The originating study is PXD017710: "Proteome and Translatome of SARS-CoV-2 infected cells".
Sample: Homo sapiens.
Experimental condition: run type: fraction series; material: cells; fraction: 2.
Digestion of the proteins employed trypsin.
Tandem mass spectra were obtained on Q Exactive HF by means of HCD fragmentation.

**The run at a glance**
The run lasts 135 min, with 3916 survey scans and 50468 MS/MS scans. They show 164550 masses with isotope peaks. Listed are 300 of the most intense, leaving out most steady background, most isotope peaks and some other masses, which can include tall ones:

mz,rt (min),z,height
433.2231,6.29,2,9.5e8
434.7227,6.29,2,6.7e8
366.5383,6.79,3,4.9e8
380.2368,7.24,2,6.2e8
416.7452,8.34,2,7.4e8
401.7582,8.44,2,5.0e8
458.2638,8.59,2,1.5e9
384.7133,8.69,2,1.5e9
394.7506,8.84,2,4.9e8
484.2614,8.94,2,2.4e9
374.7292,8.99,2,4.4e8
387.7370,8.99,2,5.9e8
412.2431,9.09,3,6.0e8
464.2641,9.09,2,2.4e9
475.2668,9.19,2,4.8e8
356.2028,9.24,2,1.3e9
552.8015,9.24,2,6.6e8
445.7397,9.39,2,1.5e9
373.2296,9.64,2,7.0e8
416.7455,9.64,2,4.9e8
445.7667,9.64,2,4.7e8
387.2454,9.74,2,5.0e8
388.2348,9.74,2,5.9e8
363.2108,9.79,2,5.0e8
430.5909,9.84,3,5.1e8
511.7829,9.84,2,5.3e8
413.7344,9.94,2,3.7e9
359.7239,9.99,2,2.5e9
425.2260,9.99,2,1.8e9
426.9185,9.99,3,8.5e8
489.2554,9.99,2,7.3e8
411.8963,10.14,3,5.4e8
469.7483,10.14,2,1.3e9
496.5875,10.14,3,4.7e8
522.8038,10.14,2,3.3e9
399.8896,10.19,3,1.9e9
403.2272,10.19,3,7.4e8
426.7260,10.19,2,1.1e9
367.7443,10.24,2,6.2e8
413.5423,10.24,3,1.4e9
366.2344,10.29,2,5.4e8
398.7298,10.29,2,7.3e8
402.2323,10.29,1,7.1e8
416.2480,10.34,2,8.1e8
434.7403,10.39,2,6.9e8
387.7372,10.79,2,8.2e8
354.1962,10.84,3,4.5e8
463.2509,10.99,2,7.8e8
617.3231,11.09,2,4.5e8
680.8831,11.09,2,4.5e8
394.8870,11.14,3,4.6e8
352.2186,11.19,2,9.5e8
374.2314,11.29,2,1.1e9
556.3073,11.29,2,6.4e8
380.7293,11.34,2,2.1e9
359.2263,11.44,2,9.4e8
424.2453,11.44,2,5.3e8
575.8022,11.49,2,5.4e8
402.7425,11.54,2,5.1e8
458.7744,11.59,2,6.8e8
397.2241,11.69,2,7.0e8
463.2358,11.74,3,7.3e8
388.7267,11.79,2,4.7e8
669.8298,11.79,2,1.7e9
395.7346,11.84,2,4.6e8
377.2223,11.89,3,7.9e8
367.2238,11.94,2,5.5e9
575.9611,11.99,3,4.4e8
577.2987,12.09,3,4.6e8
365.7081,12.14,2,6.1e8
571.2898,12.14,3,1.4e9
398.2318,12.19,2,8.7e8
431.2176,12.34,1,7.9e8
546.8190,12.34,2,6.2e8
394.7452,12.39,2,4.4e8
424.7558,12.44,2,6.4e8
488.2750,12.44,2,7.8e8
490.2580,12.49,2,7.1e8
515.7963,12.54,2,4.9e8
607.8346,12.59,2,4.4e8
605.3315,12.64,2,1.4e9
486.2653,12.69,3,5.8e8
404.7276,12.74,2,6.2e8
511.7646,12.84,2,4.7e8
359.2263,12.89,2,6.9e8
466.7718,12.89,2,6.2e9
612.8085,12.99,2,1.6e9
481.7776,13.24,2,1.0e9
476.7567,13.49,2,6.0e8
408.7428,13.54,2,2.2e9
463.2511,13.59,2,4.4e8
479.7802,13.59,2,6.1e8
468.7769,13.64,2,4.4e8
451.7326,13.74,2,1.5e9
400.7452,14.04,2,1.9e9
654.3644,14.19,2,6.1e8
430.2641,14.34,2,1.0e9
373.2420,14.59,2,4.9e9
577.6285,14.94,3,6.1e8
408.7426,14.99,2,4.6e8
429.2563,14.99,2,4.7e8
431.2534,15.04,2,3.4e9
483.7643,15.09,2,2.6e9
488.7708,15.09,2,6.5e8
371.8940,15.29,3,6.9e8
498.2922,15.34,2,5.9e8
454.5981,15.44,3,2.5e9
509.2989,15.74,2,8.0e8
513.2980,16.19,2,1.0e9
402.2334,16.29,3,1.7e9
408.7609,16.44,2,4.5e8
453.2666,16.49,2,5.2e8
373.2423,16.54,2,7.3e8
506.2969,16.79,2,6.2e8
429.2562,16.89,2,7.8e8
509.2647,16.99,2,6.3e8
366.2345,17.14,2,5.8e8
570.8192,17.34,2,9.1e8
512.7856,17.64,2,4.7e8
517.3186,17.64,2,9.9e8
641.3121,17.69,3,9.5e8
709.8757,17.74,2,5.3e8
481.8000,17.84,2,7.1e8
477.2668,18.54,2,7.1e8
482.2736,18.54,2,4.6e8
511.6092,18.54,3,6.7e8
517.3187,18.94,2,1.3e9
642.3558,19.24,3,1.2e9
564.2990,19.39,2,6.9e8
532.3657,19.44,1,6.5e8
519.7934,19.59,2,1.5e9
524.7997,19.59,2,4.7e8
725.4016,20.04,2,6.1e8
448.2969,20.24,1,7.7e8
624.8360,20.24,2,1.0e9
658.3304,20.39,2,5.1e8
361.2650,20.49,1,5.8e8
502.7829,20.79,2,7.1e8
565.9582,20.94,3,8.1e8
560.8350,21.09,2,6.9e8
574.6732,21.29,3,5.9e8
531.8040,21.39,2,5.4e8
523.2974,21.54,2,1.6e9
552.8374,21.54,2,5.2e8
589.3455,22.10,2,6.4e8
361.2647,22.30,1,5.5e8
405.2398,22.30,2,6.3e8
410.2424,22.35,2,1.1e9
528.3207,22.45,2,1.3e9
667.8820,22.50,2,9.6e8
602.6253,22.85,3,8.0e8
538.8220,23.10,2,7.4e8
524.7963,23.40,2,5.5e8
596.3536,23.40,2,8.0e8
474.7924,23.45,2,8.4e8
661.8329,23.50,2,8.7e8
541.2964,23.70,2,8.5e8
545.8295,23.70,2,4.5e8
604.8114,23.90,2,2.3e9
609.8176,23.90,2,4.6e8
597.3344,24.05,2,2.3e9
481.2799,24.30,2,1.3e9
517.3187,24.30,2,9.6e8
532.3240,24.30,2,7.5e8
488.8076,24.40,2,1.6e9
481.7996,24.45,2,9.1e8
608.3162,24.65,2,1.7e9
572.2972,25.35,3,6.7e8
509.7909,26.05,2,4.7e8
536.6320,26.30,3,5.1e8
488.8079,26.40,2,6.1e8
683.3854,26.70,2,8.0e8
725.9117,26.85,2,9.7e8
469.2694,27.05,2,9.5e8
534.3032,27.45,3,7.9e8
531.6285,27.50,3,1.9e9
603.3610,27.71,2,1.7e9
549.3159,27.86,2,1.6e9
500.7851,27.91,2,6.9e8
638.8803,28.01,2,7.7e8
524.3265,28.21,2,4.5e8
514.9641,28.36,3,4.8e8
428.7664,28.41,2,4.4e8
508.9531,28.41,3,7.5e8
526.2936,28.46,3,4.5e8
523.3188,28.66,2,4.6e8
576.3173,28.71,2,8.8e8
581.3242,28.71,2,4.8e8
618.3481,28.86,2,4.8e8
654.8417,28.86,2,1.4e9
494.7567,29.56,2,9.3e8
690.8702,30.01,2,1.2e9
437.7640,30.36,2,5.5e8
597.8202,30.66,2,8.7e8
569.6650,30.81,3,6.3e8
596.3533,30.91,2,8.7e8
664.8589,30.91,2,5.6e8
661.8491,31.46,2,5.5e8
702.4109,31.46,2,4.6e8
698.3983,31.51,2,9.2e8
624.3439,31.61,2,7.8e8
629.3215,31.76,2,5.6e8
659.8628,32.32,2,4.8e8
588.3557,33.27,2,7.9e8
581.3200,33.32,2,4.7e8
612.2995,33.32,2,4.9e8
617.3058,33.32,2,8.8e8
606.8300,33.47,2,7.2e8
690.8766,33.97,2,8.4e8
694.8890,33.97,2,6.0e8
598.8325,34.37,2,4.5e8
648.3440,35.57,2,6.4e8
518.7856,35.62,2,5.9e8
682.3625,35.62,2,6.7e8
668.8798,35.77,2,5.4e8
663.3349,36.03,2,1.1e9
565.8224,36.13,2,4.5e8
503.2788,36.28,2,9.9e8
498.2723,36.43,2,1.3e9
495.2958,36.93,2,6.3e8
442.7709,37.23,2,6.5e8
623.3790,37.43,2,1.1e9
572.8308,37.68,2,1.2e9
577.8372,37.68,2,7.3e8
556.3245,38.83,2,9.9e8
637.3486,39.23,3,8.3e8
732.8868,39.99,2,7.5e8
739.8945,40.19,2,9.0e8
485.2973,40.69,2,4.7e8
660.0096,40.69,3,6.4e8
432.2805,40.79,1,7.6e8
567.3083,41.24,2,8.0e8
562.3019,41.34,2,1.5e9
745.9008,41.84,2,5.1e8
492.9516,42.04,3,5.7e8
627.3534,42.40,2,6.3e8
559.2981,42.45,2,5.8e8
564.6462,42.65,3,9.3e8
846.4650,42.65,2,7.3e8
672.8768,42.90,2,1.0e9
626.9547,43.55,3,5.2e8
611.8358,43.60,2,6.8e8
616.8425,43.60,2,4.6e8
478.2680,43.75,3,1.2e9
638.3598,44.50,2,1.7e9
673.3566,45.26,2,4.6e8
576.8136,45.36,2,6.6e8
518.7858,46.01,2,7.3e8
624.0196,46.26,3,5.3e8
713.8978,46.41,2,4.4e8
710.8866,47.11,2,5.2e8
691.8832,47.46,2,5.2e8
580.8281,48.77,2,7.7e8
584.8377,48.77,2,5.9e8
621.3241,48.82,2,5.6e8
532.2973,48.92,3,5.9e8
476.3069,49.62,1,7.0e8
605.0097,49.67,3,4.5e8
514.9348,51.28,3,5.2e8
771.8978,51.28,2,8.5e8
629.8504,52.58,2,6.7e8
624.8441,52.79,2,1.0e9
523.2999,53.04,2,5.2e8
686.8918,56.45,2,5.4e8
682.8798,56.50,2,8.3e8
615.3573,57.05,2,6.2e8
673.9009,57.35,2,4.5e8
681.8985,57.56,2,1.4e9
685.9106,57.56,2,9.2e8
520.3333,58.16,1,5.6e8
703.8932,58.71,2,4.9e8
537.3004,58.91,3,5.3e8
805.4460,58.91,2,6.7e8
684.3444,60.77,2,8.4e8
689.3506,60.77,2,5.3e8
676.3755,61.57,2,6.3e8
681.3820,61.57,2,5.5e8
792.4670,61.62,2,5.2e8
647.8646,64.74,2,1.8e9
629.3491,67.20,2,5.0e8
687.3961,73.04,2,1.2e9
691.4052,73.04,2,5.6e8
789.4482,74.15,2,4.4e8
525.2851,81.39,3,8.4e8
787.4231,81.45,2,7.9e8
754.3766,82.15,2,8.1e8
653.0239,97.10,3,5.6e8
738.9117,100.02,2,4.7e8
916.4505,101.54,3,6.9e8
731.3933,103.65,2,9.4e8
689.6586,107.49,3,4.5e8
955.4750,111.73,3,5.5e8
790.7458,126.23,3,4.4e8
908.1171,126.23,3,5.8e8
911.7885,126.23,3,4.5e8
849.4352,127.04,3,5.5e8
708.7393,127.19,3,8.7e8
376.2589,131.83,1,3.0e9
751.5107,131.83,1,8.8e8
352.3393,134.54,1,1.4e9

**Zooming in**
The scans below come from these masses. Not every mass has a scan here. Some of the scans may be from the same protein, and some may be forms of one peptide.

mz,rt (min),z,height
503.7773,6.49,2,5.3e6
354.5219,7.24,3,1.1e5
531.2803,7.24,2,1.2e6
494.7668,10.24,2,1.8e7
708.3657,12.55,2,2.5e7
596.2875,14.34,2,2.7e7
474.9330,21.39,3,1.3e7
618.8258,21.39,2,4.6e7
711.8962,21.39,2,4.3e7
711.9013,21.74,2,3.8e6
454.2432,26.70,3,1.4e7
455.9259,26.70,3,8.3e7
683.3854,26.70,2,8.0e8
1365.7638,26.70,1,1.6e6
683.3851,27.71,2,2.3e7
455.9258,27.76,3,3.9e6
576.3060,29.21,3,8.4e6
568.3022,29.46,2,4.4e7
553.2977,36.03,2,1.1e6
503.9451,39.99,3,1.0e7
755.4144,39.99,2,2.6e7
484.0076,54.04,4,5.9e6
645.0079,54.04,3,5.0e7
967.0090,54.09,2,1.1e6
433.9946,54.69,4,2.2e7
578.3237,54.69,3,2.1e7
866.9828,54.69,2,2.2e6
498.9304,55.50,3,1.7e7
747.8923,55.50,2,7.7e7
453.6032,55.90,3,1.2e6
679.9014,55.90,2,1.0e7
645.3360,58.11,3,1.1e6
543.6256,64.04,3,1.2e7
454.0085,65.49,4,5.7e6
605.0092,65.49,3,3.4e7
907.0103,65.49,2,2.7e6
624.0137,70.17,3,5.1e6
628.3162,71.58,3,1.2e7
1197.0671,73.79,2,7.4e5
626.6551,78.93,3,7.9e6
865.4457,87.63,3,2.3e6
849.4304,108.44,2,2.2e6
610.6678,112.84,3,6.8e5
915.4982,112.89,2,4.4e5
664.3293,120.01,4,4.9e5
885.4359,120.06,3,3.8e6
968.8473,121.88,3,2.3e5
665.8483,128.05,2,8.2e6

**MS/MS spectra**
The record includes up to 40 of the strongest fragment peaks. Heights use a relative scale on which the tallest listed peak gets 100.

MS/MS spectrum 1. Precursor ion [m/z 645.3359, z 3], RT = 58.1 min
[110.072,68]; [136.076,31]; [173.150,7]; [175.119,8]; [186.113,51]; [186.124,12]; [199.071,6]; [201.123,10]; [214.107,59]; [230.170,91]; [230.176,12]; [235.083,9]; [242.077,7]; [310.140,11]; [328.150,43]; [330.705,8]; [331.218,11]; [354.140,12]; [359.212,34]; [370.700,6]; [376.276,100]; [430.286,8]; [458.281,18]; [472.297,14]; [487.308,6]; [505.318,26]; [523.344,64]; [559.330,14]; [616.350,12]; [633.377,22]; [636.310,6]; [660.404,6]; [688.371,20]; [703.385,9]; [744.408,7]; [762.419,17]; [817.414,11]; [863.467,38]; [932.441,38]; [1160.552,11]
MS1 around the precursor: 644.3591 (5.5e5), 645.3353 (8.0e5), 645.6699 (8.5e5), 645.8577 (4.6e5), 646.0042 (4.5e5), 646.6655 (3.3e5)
Peptide call: [TMT6plex]-EVTEEDLN[Deamidated]NHFK[TMT6plex]
ID confidence: medium, 80%
Competing matches: [TMT6plex]-EVTEEDLNN[Deamidated]HFK[TMT6plex] [very low, 20%]
Assignments (first sequence):
- 110.072: immonium H
- 201.123: internal VT
- 230.170: intact tag
- 330.705: y3^2
- 331.218: a1
- 359.212: b1
- 376.276: y1
- 430.286: a2
- 458.281: b2
- 523.344: y2
- 559.330: b3
- 660.404: y3
- 688.371: b4
- 817.414: b5
- 932.441: b6
- 1160.552: b8

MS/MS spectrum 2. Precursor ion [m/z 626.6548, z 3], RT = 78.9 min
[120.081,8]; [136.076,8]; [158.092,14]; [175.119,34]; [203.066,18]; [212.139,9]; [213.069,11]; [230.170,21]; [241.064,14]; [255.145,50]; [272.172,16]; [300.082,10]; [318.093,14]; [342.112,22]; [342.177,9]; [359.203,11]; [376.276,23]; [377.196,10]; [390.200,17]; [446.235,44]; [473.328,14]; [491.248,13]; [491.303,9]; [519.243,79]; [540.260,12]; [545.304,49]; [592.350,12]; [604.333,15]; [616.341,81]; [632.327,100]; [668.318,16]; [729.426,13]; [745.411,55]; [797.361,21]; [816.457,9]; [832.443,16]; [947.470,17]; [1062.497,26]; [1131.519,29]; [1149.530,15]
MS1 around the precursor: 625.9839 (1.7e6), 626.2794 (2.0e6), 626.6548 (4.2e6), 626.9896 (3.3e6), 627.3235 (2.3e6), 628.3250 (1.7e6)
Peptide call: [TMT6plex]-C[Carbamidomethyl]ELLSDDSLAVSSPR
ID confidence: high, 99%
Assignments:
- 158.092: y1-NH3
- 175.119: y1
- 203.066: internal SD
- 230.170: intact tag
- 255.145: y2-NH3
- 272.172: y2
- 300.082: internal SDD-H2O
- 318.093: internal SDD
- 342.177: y3-NH3
- 359.203: y3
- 390.200: b1
- 446.235: y4
- 491.248: a2
- 519.243: b2
- 545.304: y5
- 604.333: a3
- 616.341: y6
- 632.327: b3
- 729.426: y7
- 745.411: b4
- 816.457: y8
- 832.443: b5
- 947.470: b6
- 1062.497: b7
- 1131.519: b8-H2O
- 1149.530: b8

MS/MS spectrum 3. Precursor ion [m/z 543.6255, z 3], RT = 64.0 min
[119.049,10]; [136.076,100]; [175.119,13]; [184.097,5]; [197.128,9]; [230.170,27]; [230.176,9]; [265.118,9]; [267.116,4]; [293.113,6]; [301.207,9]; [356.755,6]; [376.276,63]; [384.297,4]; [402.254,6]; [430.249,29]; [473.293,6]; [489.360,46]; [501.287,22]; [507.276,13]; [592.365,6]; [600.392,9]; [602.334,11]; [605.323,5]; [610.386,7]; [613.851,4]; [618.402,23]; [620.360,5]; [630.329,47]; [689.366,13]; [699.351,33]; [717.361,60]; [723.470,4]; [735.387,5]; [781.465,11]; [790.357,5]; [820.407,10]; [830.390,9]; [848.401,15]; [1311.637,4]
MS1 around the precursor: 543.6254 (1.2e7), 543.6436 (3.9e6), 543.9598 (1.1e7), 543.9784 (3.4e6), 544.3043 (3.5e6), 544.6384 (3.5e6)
Peptide call: [TMT6plex]-EC[Carbamidomethyl]TVEYELK[TMT6plex]
ID confidence: medium, 80%
Assignments:
- 136.076: immonium Y
- 230.170: intact tag
- 265.118: internal EY-CO
- 293.113: internal EY
- 376.276: y1
- 489.360: y2
- 600.392: y3-H2O
- 618.402: y3
- 781.465: y4
- 820.407: a5
- 830.390: b5-H2O
- 848.401: b5

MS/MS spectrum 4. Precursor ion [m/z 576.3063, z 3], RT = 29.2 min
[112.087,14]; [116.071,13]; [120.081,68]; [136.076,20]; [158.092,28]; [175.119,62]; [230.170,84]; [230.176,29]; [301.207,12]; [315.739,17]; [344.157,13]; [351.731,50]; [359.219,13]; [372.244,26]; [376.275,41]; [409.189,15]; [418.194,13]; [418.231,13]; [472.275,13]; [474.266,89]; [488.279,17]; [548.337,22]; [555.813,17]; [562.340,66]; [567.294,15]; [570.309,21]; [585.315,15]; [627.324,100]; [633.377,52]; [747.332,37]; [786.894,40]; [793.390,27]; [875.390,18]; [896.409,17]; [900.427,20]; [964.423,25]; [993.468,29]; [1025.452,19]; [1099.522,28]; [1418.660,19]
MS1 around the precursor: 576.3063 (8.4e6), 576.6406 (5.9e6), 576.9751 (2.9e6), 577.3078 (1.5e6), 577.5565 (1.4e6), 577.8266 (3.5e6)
Peptide call: [TMT6plex]-K[TMT6plex]DEGSYDLGER
ID confidence: high, 99%
Assignments:
- 112.087: immonium R-NH3
- 136.076: immonium Y
- 158.092: y1-NH3
- 175.119: y1
- 230.170: intact tag
- 344.157: y3-NH3
- 351.731: b2^2
- 474.266: y4
- 488.279: b5^2
- 627.324: b7^2
- 896.409: y8
- 1025.452: y9

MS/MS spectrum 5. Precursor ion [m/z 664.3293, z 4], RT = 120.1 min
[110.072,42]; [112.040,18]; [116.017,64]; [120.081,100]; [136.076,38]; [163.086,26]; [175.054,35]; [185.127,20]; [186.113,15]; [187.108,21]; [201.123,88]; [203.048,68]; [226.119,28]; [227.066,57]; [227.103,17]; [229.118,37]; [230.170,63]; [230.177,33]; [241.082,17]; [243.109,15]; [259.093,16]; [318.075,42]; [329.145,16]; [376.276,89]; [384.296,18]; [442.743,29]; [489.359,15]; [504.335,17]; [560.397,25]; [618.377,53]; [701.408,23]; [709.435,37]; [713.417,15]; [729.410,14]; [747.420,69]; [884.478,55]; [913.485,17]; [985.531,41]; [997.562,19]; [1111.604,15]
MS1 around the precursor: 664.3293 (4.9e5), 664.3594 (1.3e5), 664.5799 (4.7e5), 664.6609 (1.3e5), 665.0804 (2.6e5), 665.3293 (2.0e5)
Peptide call: [Acetyl]-C[Carbamidomethyl]DIEEATNQLLDVNLHENQK[TMT6plex]
ID confidence: fairly high, 90%
Assignments:
- 110.072: immonium H
- 175.054: a1
- 203.048: b1
- 230.170: intact tag
- 318.075: b2
- 329.145: internal DVN
- 376.276: y1
- 442.743: y5^2
- 504.335: y2
- 618.377: y3
- 729.410: y4-H2O
- 747.420: y4
- 884.478: y5
- 997.562: y6
- 1111.604: y7

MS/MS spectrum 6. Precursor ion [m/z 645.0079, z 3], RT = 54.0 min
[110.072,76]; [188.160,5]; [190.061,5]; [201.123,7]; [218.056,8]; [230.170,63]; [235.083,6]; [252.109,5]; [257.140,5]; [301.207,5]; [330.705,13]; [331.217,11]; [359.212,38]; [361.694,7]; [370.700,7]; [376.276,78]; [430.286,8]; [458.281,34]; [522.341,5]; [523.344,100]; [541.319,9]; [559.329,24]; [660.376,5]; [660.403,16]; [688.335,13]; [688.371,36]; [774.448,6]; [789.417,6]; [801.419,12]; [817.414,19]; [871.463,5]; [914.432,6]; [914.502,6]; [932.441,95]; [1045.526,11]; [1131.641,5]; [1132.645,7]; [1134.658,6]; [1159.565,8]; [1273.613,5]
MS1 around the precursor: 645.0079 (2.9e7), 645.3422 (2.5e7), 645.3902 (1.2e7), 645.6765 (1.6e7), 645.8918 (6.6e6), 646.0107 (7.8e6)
Peptide call: [TMT6plex]-EVTEEDLNNHFK[TMT6plex]
ID confidence: high, 99%
Assignments:
- 110.072: immonium H
- 201.123: internal VT
- 230.170: intact tag
- 252.109: internal NH
- 330.705: y3^2
- 331.217: a1
- 359.212: b1
- 376.276: y1
- 430.286: a2
- 458.281: b2
- 523.344: y2
- 541.319: b3-H2O
- 559.329: b3
- 660.376: a4
- 660.403: y3
- 688.371: b4
- 774.448: y4
- 789.417: a5
- 817.414: b5
- 871.463: y5-NH3
- 914.432: b6-H2O
- 932.441: b6
- 1045.526: b7
- 1159.565: b8
- 1273.613: b9

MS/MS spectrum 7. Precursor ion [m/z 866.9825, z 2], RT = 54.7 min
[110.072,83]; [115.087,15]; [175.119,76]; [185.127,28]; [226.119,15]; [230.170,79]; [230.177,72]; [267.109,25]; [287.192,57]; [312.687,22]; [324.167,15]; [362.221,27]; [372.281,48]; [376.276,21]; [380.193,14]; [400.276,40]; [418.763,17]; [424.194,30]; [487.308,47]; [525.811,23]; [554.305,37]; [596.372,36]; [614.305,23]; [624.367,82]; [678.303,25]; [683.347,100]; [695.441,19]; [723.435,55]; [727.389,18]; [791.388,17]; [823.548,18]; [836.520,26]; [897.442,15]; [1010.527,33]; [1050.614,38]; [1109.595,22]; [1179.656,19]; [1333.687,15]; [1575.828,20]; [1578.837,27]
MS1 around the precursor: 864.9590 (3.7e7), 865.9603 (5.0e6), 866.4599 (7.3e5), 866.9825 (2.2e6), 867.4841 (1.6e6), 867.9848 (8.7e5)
Peptide call: [TMT6plex]-GISHVIVDEIHER
ID confidence: high, 99%
Assignments:
- 110.072: immonium H
- 175.119: y1
- 230.170: intact tag
- 267.109: internal HE
- 287.192: b1
- 324.167: internal SHV
- 372.281: a2
- 380.193: internal EIH
- 400.276: b2
- 418.763: b6^2
- 424.194: y3-NH3
- 487.308: b3
- 525.811: b8^2
- 554.305: y4
- 596.372: a4
- 624.367: b4
- 683.347: y5
- 695.441: a5
- 723.435: b5
- 836.520: b6
- 897.442: y7
- 1010.527: y8
- 1050.614: b8
- 1109.595: y9
- 1179.656: b9
- 1333.687: y11

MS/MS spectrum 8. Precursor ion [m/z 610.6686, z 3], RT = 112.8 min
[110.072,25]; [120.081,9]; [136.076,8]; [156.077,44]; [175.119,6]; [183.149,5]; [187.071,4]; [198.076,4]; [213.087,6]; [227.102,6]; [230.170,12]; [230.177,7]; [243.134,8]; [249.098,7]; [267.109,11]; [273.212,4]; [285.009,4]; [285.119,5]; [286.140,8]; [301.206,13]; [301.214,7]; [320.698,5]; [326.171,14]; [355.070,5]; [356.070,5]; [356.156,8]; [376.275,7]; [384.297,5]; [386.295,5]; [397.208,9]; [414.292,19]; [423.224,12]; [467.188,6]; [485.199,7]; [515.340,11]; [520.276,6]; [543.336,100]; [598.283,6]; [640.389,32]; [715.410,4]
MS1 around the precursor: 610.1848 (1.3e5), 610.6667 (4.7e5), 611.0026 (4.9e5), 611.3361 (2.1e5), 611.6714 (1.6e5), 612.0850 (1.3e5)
Peptide call: [TMT6plex]-AIEPPPLDAVIEAEH
ID confidence: high, 99%
Assignments:
- 110.072: immonium H
- 156.077: y1
- 187.071: internal DA
- 227.102: internal EP
- 230.170: intact tag
- 243.134: internal IE
- 267.109: y2-H2O
- 273.212: a1
- 285.119: y2
- 286.140: internal DAV
- 301.206: b1
- 326.171: internal PLD
- 356.156: y3
- 386.295: a2
- 397.208: internal PLDA
- 414.292: b2
- 423.224: internal PPLD
- 467.188: y4-H2O
- 485.199: y4
- 515.340: a3
- 520.276: internal PPPLD
- 543.336: b3
- 598.283: y5
- 640.389: b4

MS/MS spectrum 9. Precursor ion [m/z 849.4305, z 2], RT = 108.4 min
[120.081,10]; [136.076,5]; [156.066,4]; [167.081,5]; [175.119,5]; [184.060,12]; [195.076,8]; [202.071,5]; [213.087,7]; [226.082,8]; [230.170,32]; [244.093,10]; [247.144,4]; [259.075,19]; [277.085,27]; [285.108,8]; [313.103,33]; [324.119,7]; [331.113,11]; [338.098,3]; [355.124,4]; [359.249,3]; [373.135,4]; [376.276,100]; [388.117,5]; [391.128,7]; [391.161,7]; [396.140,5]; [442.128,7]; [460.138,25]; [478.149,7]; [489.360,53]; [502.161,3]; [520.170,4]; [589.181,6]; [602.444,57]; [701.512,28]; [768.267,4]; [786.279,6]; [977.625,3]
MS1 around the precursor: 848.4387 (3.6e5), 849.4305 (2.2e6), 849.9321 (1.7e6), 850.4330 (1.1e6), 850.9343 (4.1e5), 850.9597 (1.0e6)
Peptide call: no confident match

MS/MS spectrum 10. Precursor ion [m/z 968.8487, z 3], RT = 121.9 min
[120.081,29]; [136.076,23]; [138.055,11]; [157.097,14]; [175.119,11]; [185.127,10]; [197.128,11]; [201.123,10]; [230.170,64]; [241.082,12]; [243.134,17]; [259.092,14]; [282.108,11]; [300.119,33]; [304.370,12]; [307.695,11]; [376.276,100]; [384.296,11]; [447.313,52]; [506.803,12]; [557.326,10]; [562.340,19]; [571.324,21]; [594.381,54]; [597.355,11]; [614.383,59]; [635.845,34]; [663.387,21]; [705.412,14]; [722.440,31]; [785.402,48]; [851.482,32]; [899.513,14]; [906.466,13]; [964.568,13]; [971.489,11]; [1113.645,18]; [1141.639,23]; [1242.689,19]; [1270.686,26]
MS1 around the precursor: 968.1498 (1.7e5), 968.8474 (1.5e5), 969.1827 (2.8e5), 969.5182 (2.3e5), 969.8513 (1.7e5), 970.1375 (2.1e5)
Peptide call: [TMT6plex]-RIDTPSLEEPSDLEELEQFAK[TMT6plex]
ID confidence: high, 99%
Assignments:
- 120.081: immonium F
- 201.123: internal SL
- 230.170: intact tag
- 241.082: internal EE-H2O
- 243.134: internal LE
- 259.092: internal EE
- 282.108: internal PSD-H2O
- 300.119: internal PSD
- 307.695: b3^2
- 376.276: y1
- 447.313: y2
- 506.803: b7^2
- 571.324: b8^2
- 594.381: y3
- 597.355: b3-NH3
- 614.383: b3
- 635.845: b9^2
- 705.412: y4-NH3
- 722.440: y4
- 785.402: b12^2
- 851.482: y5
- 899.513: b6
- 906.466: b14^2
- 964.568: y6
- 1113.645: a8
- 1141.639: b8
- 1242.689: a9
- 1270.686: b9

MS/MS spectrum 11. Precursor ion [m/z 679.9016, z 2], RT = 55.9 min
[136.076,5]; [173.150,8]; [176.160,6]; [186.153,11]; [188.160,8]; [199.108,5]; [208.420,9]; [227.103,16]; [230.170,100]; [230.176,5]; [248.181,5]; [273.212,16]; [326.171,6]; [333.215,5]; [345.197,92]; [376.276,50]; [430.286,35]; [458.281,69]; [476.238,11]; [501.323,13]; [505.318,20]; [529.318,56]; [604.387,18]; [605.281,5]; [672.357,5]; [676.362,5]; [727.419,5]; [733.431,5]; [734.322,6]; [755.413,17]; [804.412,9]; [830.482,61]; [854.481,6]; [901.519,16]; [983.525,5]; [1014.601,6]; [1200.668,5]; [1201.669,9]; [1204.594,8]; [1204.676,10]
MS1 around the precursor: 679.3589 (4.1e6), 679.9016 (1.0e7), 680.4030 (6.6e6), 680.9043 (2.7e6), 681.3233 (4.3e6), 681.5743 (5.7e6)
Peptide call: [TMT6plex]-DLAPEVEK[TMT6plex]
ID confidence: high, 99%
Assignments:
- 199.108: internal PE-CO
- 227.103: internal PE
- 230.170: intact tag
- 326.171: internal PEV
- 345.197: b1
- 376.276: y1
- 430.286: a2
- 458.281: b2
- 501.323: a3
- 505.318: y2
- 529.318: b3
- 604.387: y3
- 727.419: a5
- 733.431: y4
- 755.413: b5
- 830.482: y5
- 854.481: b6
- 901.519: y6
- 983.525: b7
- 1014.601: y7

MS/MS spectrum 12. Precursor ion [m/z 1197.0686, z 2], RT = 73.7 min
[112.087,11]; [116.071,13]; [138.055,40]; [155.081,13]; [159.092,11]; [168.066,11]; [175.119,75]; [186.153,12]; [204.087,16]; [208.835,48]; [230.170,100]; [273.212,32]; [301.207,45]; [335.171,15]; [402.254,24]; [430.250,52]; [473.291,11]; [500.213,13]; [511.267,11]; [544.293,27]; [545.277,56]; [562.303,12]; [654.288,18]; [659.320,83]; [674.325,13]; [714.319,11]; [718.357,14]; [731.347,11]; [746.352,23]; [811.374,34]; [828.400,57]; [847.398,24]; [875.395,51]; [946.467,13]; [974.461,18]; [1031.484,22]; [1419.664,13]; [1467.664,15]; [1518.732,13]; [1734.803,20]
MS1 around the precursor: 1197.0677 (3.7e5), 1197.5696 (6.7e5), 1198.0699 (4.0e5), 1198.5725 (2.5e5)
Peptide call: [TMT6plex]-AENN[Deamidated]SEVGASGYGVPGPTWDR
ID confidence: medium, 65%
Competing matches: [TMT6plex]-AEN[Deamidated]NSEVGASGYGVPGPTWDR [very low, 30%]
Assignments (first sequence):
- 112.087: immonium R-NH3
- 155.081: internal PG
- 159.092: immonium W
- 175.119: y1
- 230.170: intact tag
- 273.212: a1
- 301.207: b1
- 402.254: a2
- 430.250: b2
- 500.213: internal PTWD
- 544.293: b3
- 654.288: internal PGPTWD
- 659.320: b4
- 674.325: y5
- 714.319: y6-NH3
- 718.357: a5
- 731.347: y6
- 746.352: b5
- 811.374: y7-NH3
- 828.400: y7
- 847.398: a6
- 875.395: b6
- 946.467: a7
- 974.461: b7
- 1031.484: b8
- 1419.664: y14
- 1518.732: y15
- 1734.803: y17

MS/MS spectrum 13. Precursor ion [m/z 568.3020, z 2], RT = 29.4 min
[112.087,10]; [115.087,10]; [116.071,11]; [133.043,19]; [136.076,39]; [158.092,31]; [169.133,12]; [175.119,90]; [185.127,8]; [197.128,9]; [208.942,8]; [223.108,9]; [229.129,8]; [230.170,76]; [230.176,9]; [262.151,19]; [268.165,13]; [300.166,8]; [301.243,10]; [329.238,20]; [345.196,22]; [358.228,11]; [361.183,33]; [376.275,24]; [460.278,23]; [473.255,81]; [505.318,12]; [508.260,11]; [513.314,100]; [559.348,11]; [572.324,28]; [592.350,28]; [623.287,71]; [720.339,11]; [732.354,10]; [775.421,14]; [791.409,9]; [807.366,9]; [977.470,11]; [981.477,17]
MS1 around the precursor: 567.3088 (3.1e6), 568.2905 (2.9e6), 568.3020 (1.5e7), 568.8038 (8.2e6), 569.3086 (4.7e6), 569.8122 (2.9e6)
Peptide call: [TMT6plex]-VMVTDADR
ID confidence: fairly high, 85%
Competing matches: [TMT6plex]-DYDPVAAR [very low, 5%]
Assignments (first sequence):
- 112.087: immonium R-NH3
- 158.092: y1-NH3
- 175.119: y1
- 230.170: intact tag
- 301.243: a1
- 329.238: b1
- 361.183: y3
- 460.278: b2
- 559.348: b3
- 775.421: b5
- 807.366: y7

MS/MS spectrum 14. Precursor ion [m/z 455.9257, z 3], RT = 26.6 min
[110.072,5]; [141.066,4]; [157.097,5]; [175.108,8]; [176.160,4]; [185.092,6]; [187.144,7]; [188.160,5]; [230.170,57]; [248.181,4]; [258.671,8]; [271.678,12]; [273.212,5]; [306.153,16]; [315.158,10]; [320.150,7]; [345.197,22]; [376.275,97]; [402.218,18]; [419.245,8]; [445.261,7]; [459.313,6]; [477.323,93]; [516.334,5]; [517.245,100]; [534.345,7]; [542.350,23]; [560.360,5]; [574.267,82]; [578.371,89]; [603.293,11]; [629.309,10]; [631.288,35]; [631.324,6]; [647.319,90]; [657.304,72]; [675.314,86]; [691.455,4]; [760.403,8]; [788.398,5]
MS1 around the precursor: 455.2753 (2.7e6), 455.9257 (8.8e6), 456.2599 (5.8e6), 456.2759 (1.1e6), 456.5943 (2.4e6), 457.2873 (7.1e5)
Peptide call: [TMT6plex]-DGDGTITTK[TMT6plex]
ID confidence: high, 99%
Assignments:
- 230.170: intact tag
- 345.197: b1
- 376.275: y1
- 402.218: b2
- 459.313: y2-H2O
- 477.323: y2
- 517.245: b3
- 560.360: y3-H2O
- 574.267: b4
- 578.371: y3
- 647.319: a5
- 657.304: b5-H2O
- 675.314: b5
- 691.455: y4
- 760.403: a6
- 788.398: b6

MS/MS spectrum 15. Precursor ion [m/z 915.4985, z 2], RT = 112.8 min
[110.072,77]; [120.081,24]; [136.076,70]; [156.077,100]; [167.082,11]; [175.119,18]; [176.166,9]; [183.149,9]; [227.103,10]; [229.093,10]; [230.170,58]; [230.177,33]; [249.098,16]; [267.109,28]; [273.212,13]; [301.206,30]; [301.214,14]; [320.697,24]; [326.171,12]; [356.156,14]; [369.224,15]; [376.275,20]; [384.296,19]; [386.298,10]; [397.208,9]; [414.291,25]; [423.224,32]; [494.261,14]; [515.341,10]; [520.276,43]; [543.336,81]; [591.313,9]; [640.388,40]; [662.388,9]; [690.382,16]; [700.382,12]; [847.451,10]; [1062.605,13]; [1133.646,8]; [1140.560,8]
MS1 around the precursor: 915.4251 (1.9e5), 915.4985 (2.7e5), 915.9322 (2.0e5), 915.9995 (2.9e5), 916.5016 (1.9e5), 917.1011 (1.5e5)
Same neutral mass as scan 8, in a different charge state and at about the same time. Shared peaks include that scan's b1, b2, b3, b4, y1 and y3.
Peptide call: [TMT6plex]-AIEPPPLDAVIEAEH
ID confidence: high, 99%
Assignments:
- 110.072: immonium H
- 156.077: y1
- 227.103: internal EP
- 230.170: intact tag
- 267.109: y2-H2O
- 273.212: a1
- 301.206: b1
- 326.171: internal PLD
- 356.156: y3
- 386.298: a2
- 397.208: internal PLDA
- 414.291: b2
- 423.224: internal PPLD
- 494.261: internal PPLDA
- 515.341: a3
- 520.276: internal PPPLD
- 543.336: b3
- 591.313: internal PPPLDA
- 640.388: b4
- 1062.605: b8
- 1133.646: b9

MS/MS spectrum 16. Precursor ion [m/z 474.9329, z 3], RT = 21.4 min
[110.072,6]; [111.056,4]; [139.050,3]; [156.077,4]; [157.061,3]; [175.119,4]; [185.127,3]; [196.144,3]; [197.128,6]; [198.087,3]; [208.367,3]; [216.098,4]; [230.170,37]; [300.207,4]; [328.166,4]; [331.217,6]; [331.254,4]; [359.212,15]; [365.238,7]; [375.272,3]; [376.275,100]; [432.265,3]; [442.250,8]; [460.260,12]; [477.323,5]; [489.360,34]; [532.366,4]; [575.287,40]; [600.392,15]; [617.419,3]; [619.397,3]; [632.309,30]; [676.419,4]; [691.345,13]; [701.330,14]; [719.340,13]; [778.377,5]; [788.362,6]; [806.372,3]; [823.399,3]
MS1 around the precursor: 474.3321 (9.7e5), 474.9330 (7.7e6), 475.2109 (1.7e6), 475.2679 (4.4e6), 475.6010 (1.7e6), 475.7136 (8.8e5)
Peptide call: [TMT6plex]-ETDGSSQIK[TMT6plex]
ID confidence: high, 99%
Assignments:
- 198.087: internal SQ-H2O
- 216.098: internal SQ
- 230.170: intact tag
- 331.217: a1
- 359.212: b1
- 376.275: y1
- 432.265: a2
- 442.250: b2-H2O
- 460.260: b2
- 489.360: y2
- 575.287: b3
- 600.392: y3-NH3
- 617.419: y3
- 632.309: b4
- 691.345: a5
- 701.330: b5-H2O
- 719.340: b5
- 778.377: a6
- 788.362: b6-H2O
- 806.372: b6

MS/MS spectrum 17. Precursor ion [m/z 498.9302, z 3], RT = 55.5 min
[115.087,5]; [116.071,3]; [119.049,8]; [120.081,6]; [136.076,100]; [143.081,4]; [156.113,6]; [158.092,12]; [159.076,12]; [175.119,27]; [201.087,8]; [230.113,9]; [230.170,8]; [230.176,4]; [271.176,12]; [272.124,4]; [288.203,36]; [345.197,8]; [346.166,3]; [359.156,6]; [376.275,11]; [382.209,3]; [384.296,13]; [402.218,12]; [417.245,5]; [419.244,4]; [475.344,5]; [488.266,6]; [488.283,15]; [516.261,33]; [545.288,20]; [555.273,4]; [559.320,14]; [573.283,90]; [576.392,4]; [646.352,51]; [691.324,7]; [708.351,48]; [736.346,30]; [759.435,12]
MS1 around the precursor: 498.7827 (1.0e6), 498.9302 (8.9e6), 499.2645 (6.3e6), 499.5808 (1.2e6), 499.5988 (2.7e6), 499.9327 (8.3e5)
Peptide call: [TMT6plex]-DGNGYISAAELR
ID confidence: high, 99%
Assignments:
- 115.087: internal AA-CO
- 136.076: immonium Y
- 143.081: internal AA
- 158.092: y1-NH3
- 159.076: internal SA
- 175.119: y1
- 201.087: internal AE
- 230.113: internal SAA
- 230.170: intact tag
- 271.176: y2-NH3
- 272.124: internal AAE
- 288.203: y2
- 345.197: b1
- 359.156: internal SAAE
- 402.218: b2
- 417.245: y3
- 488.266: a3
- 488.283: y4
- 516.261: b3
- 545.288: a4
- 555.273: b4-H2O
- 559.320: y5
- 573.283: b4
- 646.352: y6
- 708.351: a5
- 736.346: b5
- 759.435: y7

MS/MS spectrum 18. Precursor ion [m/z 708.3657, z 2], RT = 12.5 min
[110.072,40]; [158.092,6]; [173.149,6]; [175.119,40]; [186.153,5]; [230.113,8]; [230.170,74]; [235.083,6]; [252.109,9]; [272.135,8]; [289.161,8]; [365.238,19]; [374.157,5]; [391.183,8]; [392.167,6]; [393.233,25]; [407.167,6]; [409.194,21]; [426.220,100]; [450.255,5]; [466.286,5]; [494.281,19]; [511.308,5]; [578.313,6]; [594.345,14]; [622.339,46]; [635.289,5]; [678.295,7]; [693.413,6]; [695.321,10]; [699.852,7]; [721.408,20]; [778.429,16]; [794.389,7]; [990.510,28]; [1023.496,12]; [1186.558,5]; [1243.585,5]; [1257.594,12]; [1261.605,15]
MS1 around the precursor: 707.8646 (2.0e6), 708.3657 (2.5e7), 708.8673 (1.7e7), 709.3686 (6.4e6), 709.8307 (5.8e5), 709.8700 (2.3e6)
Peptide call: [TMT6plex]-YTQVGPDHNR
ID confidence: high, 99%
Assignments:
- 110.072: immonium H
- 158.092: y1-NH3
- 175.119: y1
- 230.113: internal TQ
- 230.170: intact tag
- 252.109: internal HN
- 272.135: y2-NH3
- 289.161: y2
- 365.238: a1
- 393.233: b1
- 407.167: internal GPDH
- 409.194: y3-NH3
- 426.220: y3
- 466.286: a2
- 494.281: b2
- 594.345: a3
- 622.339: b3
- 678.295: y6-NH3
- 693.413: a4
- 695.321: y6
- 699.852: p-NH3^2
- 721.408: b4
- 778.429: b5
- 794.389: y7
- 990.510: b7
- 1023.496: y9

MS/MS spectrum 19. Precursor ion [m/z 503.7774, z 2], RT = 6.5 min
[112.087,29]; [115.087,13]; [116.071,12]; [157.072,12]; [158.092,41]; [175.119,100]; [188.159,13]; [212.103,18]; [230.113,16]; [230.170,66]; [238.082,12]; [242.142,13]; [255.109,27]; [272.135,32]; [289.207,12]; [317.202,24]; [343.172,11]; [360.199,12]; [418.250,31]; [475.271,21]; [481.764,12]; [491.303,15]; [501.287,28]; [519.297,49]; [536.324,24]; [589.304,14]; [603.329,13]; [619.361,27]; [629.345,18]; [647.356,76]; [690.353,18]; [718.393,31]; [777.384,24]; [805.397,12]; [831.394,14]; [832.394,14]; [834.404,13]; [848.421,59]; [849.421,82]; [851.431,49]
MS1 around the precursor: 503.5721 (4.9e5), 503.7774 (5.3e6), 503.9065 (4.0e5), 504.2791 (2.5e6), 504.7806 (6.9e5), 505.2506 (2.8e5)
Peptide call: [TMT6plex]-STTQANR
ID confidence: high, 99%
Assignments:
- 112.087: immonium R-NH3
- 158.092: y1-NH3
- 175.119: y1
- 212.103: internal TQ-H2O
- 230.113: internal TQ
- 230.170: intact tag
- 272.135: y2-NH3
- 289.207: a1
- 317.202: b1
- 343.172: y3-NH3
- 360.199: y3
- 418.250: b2
- 491.303: a3
- 501.287: b3-H2O
- 519.297: b3
- 589.304: y5
- 619.361: a4
- 629.345: b4-H2O
- 647.356: b4
- 690.353: y6
- 718.393: b5

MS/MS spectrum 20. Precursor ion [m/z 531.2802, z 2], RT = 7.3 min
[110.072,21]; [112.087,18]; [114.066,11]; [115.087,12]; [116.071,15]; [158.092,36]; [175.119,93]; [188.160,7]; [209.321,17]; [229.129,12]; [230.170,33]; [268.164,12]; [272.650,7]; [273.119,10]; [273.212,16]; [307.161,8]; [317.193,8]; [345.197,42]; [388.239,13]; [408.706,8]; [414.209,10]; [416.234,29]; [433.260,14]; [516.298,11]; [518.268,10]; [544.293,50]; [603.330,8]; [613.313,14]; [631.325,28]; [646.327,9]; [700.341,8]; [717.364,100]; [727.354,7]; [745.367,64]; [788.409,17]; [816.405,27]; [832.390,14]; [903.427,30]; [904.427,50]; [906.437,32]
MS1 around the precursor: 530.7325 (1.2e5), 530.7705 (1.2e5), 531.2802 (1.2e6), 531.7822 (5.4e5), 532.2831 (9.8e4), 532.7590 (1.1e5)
Peptide call: [TMT6plex]-DAQSNAAR
ID confidence: high, 99%
Assignments:
- 112.087: immonium R-NH3
- 158.092: y1-NH3
- 175.119: y1
- 229.129: y2-NH3
- 230.170: intact tag
- 273.119: internal SNA
- 317.193: y3
- 345.197: b1
- 388.239: a2
- 414.209: y4-NH3
- 416.234: b2
- 516.298: a3
- 518.268: y5
- 544.293: b3
- 603.330: a4
- 613.313: b4-H2O
- 631.325: b4
- 646.327: y6
- 700.341: y7-NH3
- 717.364: y7
- 727.354: b5-H2O
- 745.367: b5
- 788.409: a6
- 816.405: b6

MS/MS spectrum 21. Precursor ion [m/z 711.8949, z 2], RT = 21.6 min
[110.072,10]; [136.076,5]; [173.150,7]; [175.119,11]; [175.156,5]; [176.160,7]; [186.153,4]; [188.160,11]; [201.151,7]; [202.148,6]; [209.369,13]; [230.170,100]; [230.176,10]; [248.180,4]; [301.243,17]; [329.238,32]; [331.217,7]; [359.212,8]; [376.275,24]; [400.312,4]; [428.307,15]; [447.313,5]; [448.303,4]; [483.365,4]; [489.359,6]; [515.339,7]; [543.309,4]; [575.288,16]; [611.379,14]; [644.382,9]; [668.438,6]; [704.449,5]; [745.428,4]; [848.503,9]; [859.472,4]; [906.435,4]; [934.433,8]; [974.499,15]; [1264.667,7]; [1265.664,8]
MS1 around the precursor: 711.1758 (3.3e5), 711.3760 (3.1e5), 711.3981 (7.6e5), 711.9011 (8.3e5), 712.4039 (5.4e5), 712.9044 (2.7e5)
Same neutral mass as scan 16, at another charge and at about the same time. Recurring here: that scan's b1, b3, y1 and y2.
Peptide call: [TMT6plex]-ETDGSSQIK[TMT6plex]
ID confidence: high, 99%
Assignments:
- 230.170: intact tag
- 331.217: a1
- 359.212: b1
- 376.275: y1
- 489.359: y2
- 575.288: b3
- 704.449: y4
- 848.503: y6
- 906.435: a7
- 934.433: b7

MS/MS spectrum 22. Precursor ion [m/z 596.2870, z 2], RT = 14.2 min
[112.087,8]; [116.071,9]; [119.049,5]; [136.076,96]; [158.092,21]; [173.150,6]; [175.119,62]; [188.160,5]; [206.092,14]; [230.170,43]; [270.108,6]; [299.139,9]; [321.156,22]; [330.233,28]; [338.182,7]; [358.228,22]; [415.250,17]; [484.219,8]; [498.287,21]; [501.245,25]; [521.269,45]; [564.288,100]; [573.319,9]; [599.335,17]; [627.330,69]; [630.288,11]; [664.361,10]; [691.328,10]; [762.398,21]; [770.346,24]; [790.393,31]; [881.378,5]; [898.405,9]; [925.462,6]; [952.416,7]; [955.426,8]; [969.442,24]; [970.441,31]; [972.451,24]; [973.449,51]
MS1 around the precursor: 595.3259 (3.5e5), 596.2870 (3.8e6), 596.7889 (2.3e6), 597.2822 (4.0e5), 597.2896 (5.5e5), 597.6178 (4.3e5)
Peptide call: [TMT6plex]-QGM[Oxidation]EYYR
ID confidence: high, 99%
Assignments:
- 112.087: immonium R-NH3
- 136.076: immonium Y
- 158.092: y1-NH3
- 175.119: y1
- 230.170: intact tag
- 321.156: y2-NH3
- 330.233: a1
- 338.182: y2
- 358.228: b1
- 415.250: b2
- 484.219: y3-NH3
- 498.287: b3-CH4SO
- 501.245: y3
- 564.288: p-CH4SO^2
- 627.330: b4-CH4SO
- 630.288: y4
- 691.328: b4
- 770.346: y6-CH4SO
- 790.393: b5-CH4SO

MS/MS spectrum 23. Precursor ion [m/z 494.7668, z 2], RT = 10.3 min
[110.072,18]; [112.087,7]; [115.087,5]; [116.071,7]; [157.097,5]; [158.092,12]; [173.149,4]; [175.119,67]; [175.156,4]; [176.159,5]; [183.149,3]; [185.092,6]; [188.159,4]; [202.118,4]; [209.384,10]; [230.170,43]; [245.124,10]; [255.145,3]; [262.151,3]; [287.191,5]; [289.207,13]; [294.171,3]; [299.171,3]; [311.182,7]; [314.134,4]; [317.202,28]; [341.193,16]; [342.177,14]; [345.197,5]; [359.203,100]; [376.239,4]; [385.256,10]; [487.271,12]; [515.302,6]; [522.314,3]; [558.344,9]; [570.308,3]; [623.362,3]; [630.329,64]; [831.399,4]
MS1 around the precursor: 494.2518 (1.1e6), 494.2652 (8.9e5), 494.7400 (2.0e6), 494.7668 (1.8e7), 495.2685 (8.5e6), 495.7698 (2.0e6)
Peptide call: [TMT6plex]-SPTDPSR
ID confidence: fairly high, 90%
Assignments:
- 112.087: immonium R-NH3
- 157.097: internal PS-CO
- 158.092: y1-NH3
- 175.119: y1
- 185.092: internal PS
- 230.170: intact tag
- 245.124: y2-NH3
- 262.151: y2
- 289.207: a1
- 314.134: internal PTD
- 317.202: b1
- 341.193: y3-H2O
- 342.177: y3-NH3
- 359.203: y3
- 515.302: b3
- 630.329: b4

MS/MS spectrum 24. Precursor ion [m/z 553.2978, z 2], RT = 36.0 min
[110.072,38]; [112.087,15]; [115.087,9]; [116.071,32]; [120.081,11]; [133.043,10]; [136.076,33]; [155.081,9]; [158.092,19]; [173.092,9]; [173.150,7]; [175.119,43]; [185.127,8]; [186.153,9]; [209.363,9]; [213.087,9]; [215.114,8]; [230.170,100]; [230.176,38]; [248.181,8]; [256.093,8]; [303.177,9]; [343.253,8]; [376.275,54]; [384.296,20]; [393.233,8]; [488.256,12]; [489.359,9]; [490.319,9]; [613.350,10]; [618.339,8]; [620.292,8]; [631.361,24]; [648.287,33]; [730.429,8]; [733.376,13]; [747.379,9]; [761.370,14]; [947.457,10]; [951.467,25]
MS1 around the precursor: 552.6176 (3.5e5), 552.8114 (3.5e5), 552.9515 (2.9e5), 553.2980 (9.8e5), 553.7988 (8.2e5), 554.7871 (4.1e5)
Peptide call: [TMT6plex]-EEC[Carbamidomethyl]LLGR
ID confidence: high, 99%
Assignments:
- 112.087: immonium R-NH3
- 133.043: immonium C(cam)
- 158.092: y1-NH3
- 175.119: y1
- 215.114: y2-NH3
- 230.170: intact tag
- 488.256: b2
- 618.339: y5
- 620.292: a3
- 648.287: b3
- 733.376: a4
- 747.379: y6
- 761.370: b4

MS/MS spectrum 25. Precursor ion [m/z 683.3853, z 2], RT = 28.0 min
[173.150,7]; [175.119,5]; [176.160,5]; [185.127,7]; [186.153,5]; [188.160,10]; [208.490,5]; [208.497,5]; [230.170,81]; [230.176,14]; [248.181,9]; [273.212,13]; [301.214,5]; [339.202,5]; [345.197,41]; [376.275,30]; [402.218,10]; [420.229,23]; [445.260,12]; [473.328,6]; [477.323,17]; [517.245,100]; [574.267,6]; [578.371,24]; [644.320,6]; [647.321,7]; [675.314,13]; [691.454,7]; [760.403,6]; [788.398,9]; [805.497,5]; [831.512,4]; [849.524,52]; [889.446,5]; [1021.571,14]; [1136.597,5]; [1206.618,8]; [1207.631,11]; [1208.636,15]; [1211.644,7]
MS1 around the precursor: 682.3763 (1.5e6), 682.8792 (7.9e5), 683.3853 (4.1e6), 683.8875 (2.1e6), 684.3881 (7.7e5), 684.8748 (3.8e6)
The same neutral mass as scan 14, in a different charge state. Shared peaks include that scan's b3, b4, b5, b6, y1, y2, y3 and y4.
Peptide call: [TMT6plex]-DGDGTITTK[TMT6plex]
ID confidence: high, 99%
Assignments:
- 230.170: intact tag
- 345.197: b1
- 376.275: y1
- 402.218: b2
- 477.323: y2
- 517.245: b3
- 574.267: b4
- 578.371: y3
- 647.321: a5
- 675.314: b5
- 691.454: y4
- 760.403: a6
- 788.398: b6
- 831.512: y6-H2O
- 849.524: y6
- 889.446: b7
- 1021.571: y8

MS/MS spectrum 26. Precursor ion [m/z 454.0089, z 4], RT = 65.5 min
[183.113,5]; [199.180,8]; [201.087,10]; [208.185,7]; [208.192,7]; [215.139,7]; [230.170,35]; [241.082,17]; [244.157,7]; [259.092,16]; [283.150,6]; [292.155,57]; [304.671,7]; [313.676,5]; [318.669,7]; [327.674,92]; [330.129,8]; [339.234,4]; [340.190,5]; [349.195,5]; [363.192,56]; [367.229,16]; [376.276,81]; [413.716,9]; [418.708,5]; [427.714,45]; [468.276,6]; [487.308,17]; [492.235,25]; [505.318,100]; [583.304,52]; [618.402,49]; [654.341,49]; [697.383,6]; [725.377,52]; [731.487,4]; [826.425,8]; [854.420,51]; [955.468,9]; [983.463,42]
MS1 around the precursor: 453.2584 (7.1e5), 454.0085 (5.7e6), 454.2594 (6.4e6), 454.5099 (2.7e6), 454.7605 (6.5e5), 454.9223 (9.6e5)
Peptide call: [TMT6plex]-HTDAAEEVLLEK[TMT6plex]
ID confidence: high, 99%
Assignments:
- 201.087: internal AE
- 230.170: intact tag
- 241.082: internal EE-H2O
- 244.157: y2-H2O^2
- 259.092: internal EE
- 283.150: b3-H2O^2
- 292.155: b3^2
- 318.669: b4-H2O^2
- 327.674: b4^2
- 330.129: internal AEE
- 339.234: a1
- 363.192: b5^2
- 367.229: b1
- 376.276: y1
- 418.708: b6-H2O^2
- 427.714: b6^2
- 468.276: b2
- 487.308: y2-H2O
- 492.235: b7^2
- 505.318: y2
- 583.304: b3
- 618.402: y3
- 654.341: b4
- 697.383: a5
- 725.377: b5
- 731.487: y4
- 826.425: a6
- 854.420: b6
- 955.468: a7
- 983.463: b7

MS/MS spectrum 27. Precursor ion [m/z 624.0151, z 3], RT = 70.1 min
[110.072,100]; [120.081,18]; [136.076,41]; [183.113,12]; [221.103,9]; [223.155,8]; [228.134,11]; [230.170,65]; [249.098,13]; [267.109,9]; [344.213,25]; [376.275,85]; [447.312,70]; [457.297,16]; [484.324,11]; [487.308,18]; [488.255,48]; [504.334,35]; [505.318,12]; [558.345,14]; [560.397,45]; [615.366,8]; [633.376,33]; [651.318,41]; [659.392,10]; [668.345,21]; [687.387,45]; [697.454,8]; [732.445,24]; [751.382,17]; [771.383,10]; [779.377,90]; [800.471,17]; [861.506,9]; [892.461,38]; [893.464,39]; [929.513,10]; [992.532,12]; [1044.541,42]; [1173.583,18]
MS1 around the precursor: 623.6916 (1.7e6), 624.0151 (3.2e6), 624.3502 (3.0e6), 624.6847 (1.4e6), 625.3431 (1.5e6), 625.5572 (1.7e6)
Peptide call: [TMT6plex]-NLTELEDEHLAK[TMT6plex]
ID confidence: high, 99%
Assignments:
- 110.072: immonium H
- 230.170: intact tag
- 249.098: internal EH-H2O
- 267.109: internal EH
- 344.213: b1
- 376.275: y1
- 447.312: y2
- 457.297: b2
- 558.345: b3
- 560.397: y3
- 659.392: a4
- 687.387: b4
- 697.454: y4
- 800.471: b5
- 929.513: b6
- 1044.541: b7
- 1173.583: b8

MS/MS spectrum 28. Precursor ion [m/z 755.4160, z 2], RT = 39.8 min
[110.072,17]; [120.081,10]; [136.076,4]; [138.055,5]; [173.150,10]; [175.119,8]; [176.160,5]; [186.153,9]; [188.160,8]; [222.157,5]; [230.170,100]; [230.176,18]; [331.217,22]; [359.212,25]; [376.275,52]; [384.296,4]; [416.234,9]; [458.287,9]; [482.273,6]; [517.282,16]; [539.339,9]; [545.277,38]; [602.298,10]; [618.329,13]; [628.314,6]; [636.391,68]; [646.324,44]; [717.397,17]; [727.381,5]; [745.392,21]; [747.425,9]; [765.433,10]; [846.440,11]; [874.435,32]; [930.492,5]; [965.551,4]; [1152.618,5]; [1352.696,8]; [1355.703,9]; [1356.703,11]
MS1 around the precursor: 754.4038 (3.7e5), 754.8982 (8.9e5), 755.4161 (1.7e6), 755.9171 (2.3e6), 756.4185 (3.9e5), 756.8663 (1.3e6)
Peptide call: [TMT6plex]-EGETVEPYK[TMT6plex]
ID confidence: high, 99%
Assignments:
- 136.076: immonium Y
- 230.170: intact tag
- 331.217: a1
- 359.212: b1
- 376.275: y1
- 416.234: b2
- 517.282: a3
- 539.339: y2
- 545.277: b3
- 618.329: a4
- 628.314: b4-H2O
- 636.391: y3
- 646.324: b4
- 717.397: a5
- 727.381: b5-H2O
- 745.392: b5
- 747.425: y4-H2O
- 765.433: y4
- 846.440: a6
- 874.435: b6
- 965.551: y6

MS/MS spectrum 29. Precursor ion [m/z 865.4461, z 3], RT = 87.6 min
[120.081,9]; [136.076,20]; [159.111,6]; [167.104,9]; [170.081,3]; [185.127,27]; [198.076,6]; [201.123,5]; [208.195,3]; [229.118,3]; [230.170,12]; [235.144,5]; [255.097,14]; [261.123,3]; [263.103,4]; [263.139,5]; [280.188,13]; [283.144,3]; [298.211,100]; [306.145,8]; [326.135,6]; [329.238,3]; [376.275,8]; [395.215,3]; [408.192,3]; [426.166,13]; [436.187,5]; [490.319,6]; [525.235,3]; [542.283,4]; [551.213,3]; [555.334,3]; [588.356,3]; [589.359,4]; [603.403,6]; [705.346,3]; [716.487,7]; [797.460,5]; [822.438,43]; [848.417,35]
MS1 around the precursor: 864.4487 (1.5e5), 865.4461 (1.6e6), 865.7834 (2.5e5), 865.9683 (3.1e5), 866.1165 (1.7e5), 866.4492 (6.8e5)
Peptide call: unidentified

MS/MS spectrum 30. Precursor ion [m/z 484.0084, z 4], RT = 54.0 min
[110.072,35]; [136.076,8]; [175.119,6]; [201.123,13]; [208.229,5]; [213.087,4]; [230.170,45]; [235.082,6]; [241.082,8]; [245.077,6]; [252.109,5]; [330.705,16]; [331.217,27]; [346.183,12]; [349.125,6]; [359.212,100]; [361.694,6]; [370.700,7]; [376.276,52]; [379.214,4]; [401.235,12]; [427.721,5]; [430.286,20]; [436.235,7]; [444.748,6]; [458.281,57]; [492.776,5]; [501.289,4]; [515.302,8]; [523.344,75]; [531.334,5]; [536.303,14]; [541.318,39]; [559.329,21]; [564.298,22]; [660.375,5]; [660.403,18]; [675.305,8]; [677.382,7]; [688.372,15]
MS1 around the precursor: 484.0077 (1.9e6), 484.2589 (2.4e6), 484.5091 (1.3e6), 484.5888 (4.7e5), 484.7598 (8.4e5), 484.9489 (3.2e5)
Same neutral mass as scan 6, at another charge and at about the same time. The peaks in common include that scan's b1, b2, b3, b4, y1, y2, y3 and y3^2.
Peptide call: [TMT6plex]-EVTEEDLNNHFK[TMT6plex]
ID confidence: high, 99%
Assignments:
- 110.072: immonium H
- 201.123: internal VT
- 230.170: intact tag
- 245.077: internal ED
- 252.109: internal NH
- 330.705: y3^2
- 331.217: a1
- 359.212: b1
- 376.276: y1
- 379.214: y4-NH3^2
- 430.286: a2
- 436.235: y5-NH3^2
- 444.748: y5^2
- 458.281: b2
- 492.776: y6-NH3^2
- 501.289: y6^2
- 523.344: y2
- 531.334: a3
- 541.318: b3-H2O
- 559.329: b3
- 660.375: a4
- 660.403: y3
- 688.372: b4
Likely also present: [TMT6plex]-GNYLVDVDGNR, charge 3, m/z 484.25; its peaks: y1 175.119, y3 346.183, b2 401.235, b3 564.298, y6 675.305, b4 677.382

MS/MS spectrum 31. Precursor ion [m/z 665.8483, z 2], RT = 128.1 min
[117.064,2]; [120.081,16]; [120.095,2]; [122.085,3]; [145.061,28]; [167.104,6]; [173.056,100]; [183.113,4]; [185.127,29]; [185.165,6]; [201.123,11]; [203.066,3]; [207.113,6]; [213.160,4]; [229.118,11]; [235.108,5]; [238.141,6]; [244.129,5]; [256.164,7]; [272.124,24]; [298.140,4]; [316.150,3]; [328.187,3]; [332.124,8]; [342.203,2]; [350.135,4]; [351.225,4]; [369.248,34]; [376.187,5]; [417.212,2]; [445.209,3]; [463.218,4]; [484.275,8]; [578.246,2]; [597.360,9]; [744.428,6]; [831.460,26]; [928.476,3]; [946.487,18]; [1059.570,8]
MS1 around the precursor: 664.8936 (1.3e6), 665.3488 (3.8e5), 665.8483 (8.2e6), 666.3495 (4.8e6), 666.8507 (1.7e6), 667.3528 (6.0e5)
Peptide call: none found

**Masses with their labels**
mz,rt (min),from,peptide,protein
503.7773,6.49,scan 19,[TMT6plex]-STTQANR,GTF2I
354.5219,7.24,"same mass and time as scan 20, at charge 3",[TMT6plex]-DAQSNAAR,DHX9
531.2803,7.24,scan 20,[TMT6plex]-DAQSNAAR,DHX9
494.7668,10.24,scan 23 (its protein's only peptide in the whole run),[TMT6plex]-SPTDPSR,ENO2 (rests on one peptide)
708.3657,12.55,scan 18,[TMT6plex]-YTQVGPDHNR,DHX9
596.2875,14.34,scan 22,[TMT6plex]-QGM[Oxidation]EYYR,APEH
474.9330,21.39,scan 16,[TMT6plex]-ETDGSSQIK[TMT6plex],GTF2I
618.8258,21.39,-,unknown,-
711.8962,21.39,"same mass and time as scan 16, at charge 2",[TMT6plex]-ETDGSSQIK[TMT6plex],GTF2I
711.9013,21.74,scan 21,[TMT6plex]-ETDGSSQIK[TMT6plex],GTF2I
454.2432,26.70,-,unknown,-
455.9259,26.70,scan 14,[TMT6plex]-DGDGTITTK[TMT6plex],CALM1
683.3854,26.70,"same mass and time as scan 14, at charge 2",[TMT6plex]-DGDGTITTK[TMT6plex],CALM1
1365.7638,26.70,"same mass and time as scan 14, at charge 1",[TMT6plex]-DGDGTITTK[TMT6plex],CALM1
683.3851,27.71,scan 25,[TMT6plex]-DGDGTITTK[TMT6plex],CALM1
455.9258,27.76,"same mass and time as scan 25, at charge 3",[TMT6plex]-DGDGTITTK[TMT6plex],CALM1
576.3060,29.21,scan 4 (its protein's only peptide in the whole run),[TMT6plex]-K[TMT6plex]DEGSYDLGER,SDC2 (rests on one peptide)
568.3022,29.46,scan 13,[TMT6plex]-VMVTDADR,GTF2I
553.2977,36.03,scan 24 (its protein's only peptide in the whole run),[TMT6plex]-EEC[Carbamidomethyl]LLGR,TSPAN18 (rests on one peptide)
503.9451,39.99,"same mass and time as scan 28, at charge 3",[TMT6plex]-EGETVEPYK[TMT6plex],DHX9
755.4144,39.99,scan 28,[TMT6plex]-EGETVEPYK[TMT6plex],DHX9
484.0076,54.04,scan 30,[TMT6plex]-EVTEEDLNNHFK[TMT6plex],HIBCH
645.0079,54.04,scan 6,[TMT6plex]-EVTEEDLNNHFK[TMT6plex],HIBCH
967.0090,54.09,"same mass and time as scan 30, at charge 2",[TMT6plex]-EVTEEDLNNHFK[TMT6plex],HIBCH
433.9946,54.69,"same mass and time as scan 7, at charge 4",[TMT6plex]-GISHVIVDEIHER,DHX9
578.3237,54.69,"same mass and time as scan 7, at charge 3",[TMT6plex]-GISHVIVDEIHER,DHX9
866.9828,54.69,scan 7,[TMT6plex]-GISHVIVDEIHER,DHX9
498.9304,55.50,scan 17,[TMT6plex]-DGNGYISAAELR,CALM1
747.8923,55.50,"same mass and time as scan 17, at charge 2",[TMT6plex]-DGNGYISAAELR,CALM1
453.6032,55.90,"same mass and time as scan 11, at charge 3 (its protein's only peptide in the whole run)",[TMT6plex]-DLAPEVEK[TMT6plex],AP1G2 (rests on one peptide)
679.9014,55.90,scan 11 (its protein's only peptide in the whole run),[TMT6plex]-DLAPEVEK[TMT6plex],AP1G2 (rests on one peptide)
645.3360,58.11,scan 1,[TMT6plex]-EVTEEDLN[Deamidated]NHFK[TMT6plex] (site uncertain),HIBCH
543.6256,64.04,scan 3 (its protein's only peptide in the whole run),[TMT6plex]-EC[Carbamidomethyl]TVEYELK[TMT6plex] (uncertain),"IL13RA2, if the peptide is right (rests on one peptide)"
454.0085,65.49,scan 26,[TMT6plex]-HTDAAEEVLLEK[TMT6plex],HIBCH
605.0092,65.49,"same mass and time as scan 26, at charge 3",[TMT6plex]-HTDAAEEVLLEK[TMT6plex],HIBCH
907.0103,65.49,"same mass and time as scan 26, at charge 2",[TMT6plex]-HTDAAEEVLLEK[TMT6plex],HIBCH
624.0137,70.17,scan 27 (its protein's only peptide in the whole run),[TMT6plex]-NLTELEDEHLAK[TMT6plex],NVL (rests on one peptide)
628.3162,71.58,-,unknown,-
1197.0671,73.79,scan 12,[TMT6plex]-AENN[Deamidated]SEVGASGYGVPGPTWDR (site uncertain),DHX9
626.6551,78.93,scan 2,[TMT6plex]-C[Carbamidomethyl]ELLSDDSLAVSSPR,APEH
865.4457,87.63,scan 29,unknown,-
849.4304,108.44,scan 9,unknown,-
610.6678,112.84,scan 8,[TMT6plex]-AIEPPPLDAVIEAEH,DHX9
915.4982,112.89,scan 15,[TMT6plex]-AIEPPPLDAVIEAEH,DHX9
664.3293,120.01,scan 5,[Acetyl]-C[Carbamidomethyl]DIEEATNQLLDVNLHENQK[TMT6plex],THUMPD3
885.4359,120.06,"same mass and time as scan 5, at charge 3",[Acetyl]-C[Carbamidomethyl]DIEEATNQLLDVNLHENQK[TMT6plex],THUMPD3
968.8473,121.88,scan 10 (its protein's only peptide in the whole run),[TMT6plex]-RIDTPSLEEPSDLEELEQFAK[TMT6plex],POU2F1 (rests on one peptide)
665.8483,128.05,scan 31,unknown,-

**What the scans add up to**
- Scans 1, 6, 26 and 30: 2 peptides of 3-hydroxyisobutyryl-CoA hydrolase, mitochondrial (HIBCH, Q6NVY1). These scans cover residues 31-42 and 366-377 of its 386 residues.
- Scans 2 and 22: 2 peptides of Acylamino-acid-releasing enzyme (APEH, P13798). These scans cover residues 292-306 and 682-688 of its 732 residues.
- Scans 7, 8, 12, 15, 18, 20 and 28: 6 peptides of ATP-dependent RNA helicase A (DHX9, Q08211). These scans cover residues 56-63, 121-141, 200-209, 267-275, 504-516 and 820-834 of its 1270 residues.
- Scans 13, 16, 19 and 21: 3 peptides of General transcription factor II-I (GTF2I, P78347). These scans cover residues 95-101, 199-206 and 983-991 of its 998 residues.
- Scans 14, 17 and 25: 2 peptides of Calmodulin-1 (CALM1, P0DP23). These scans cover residues 23-31 and 96-107 of its 149 residues.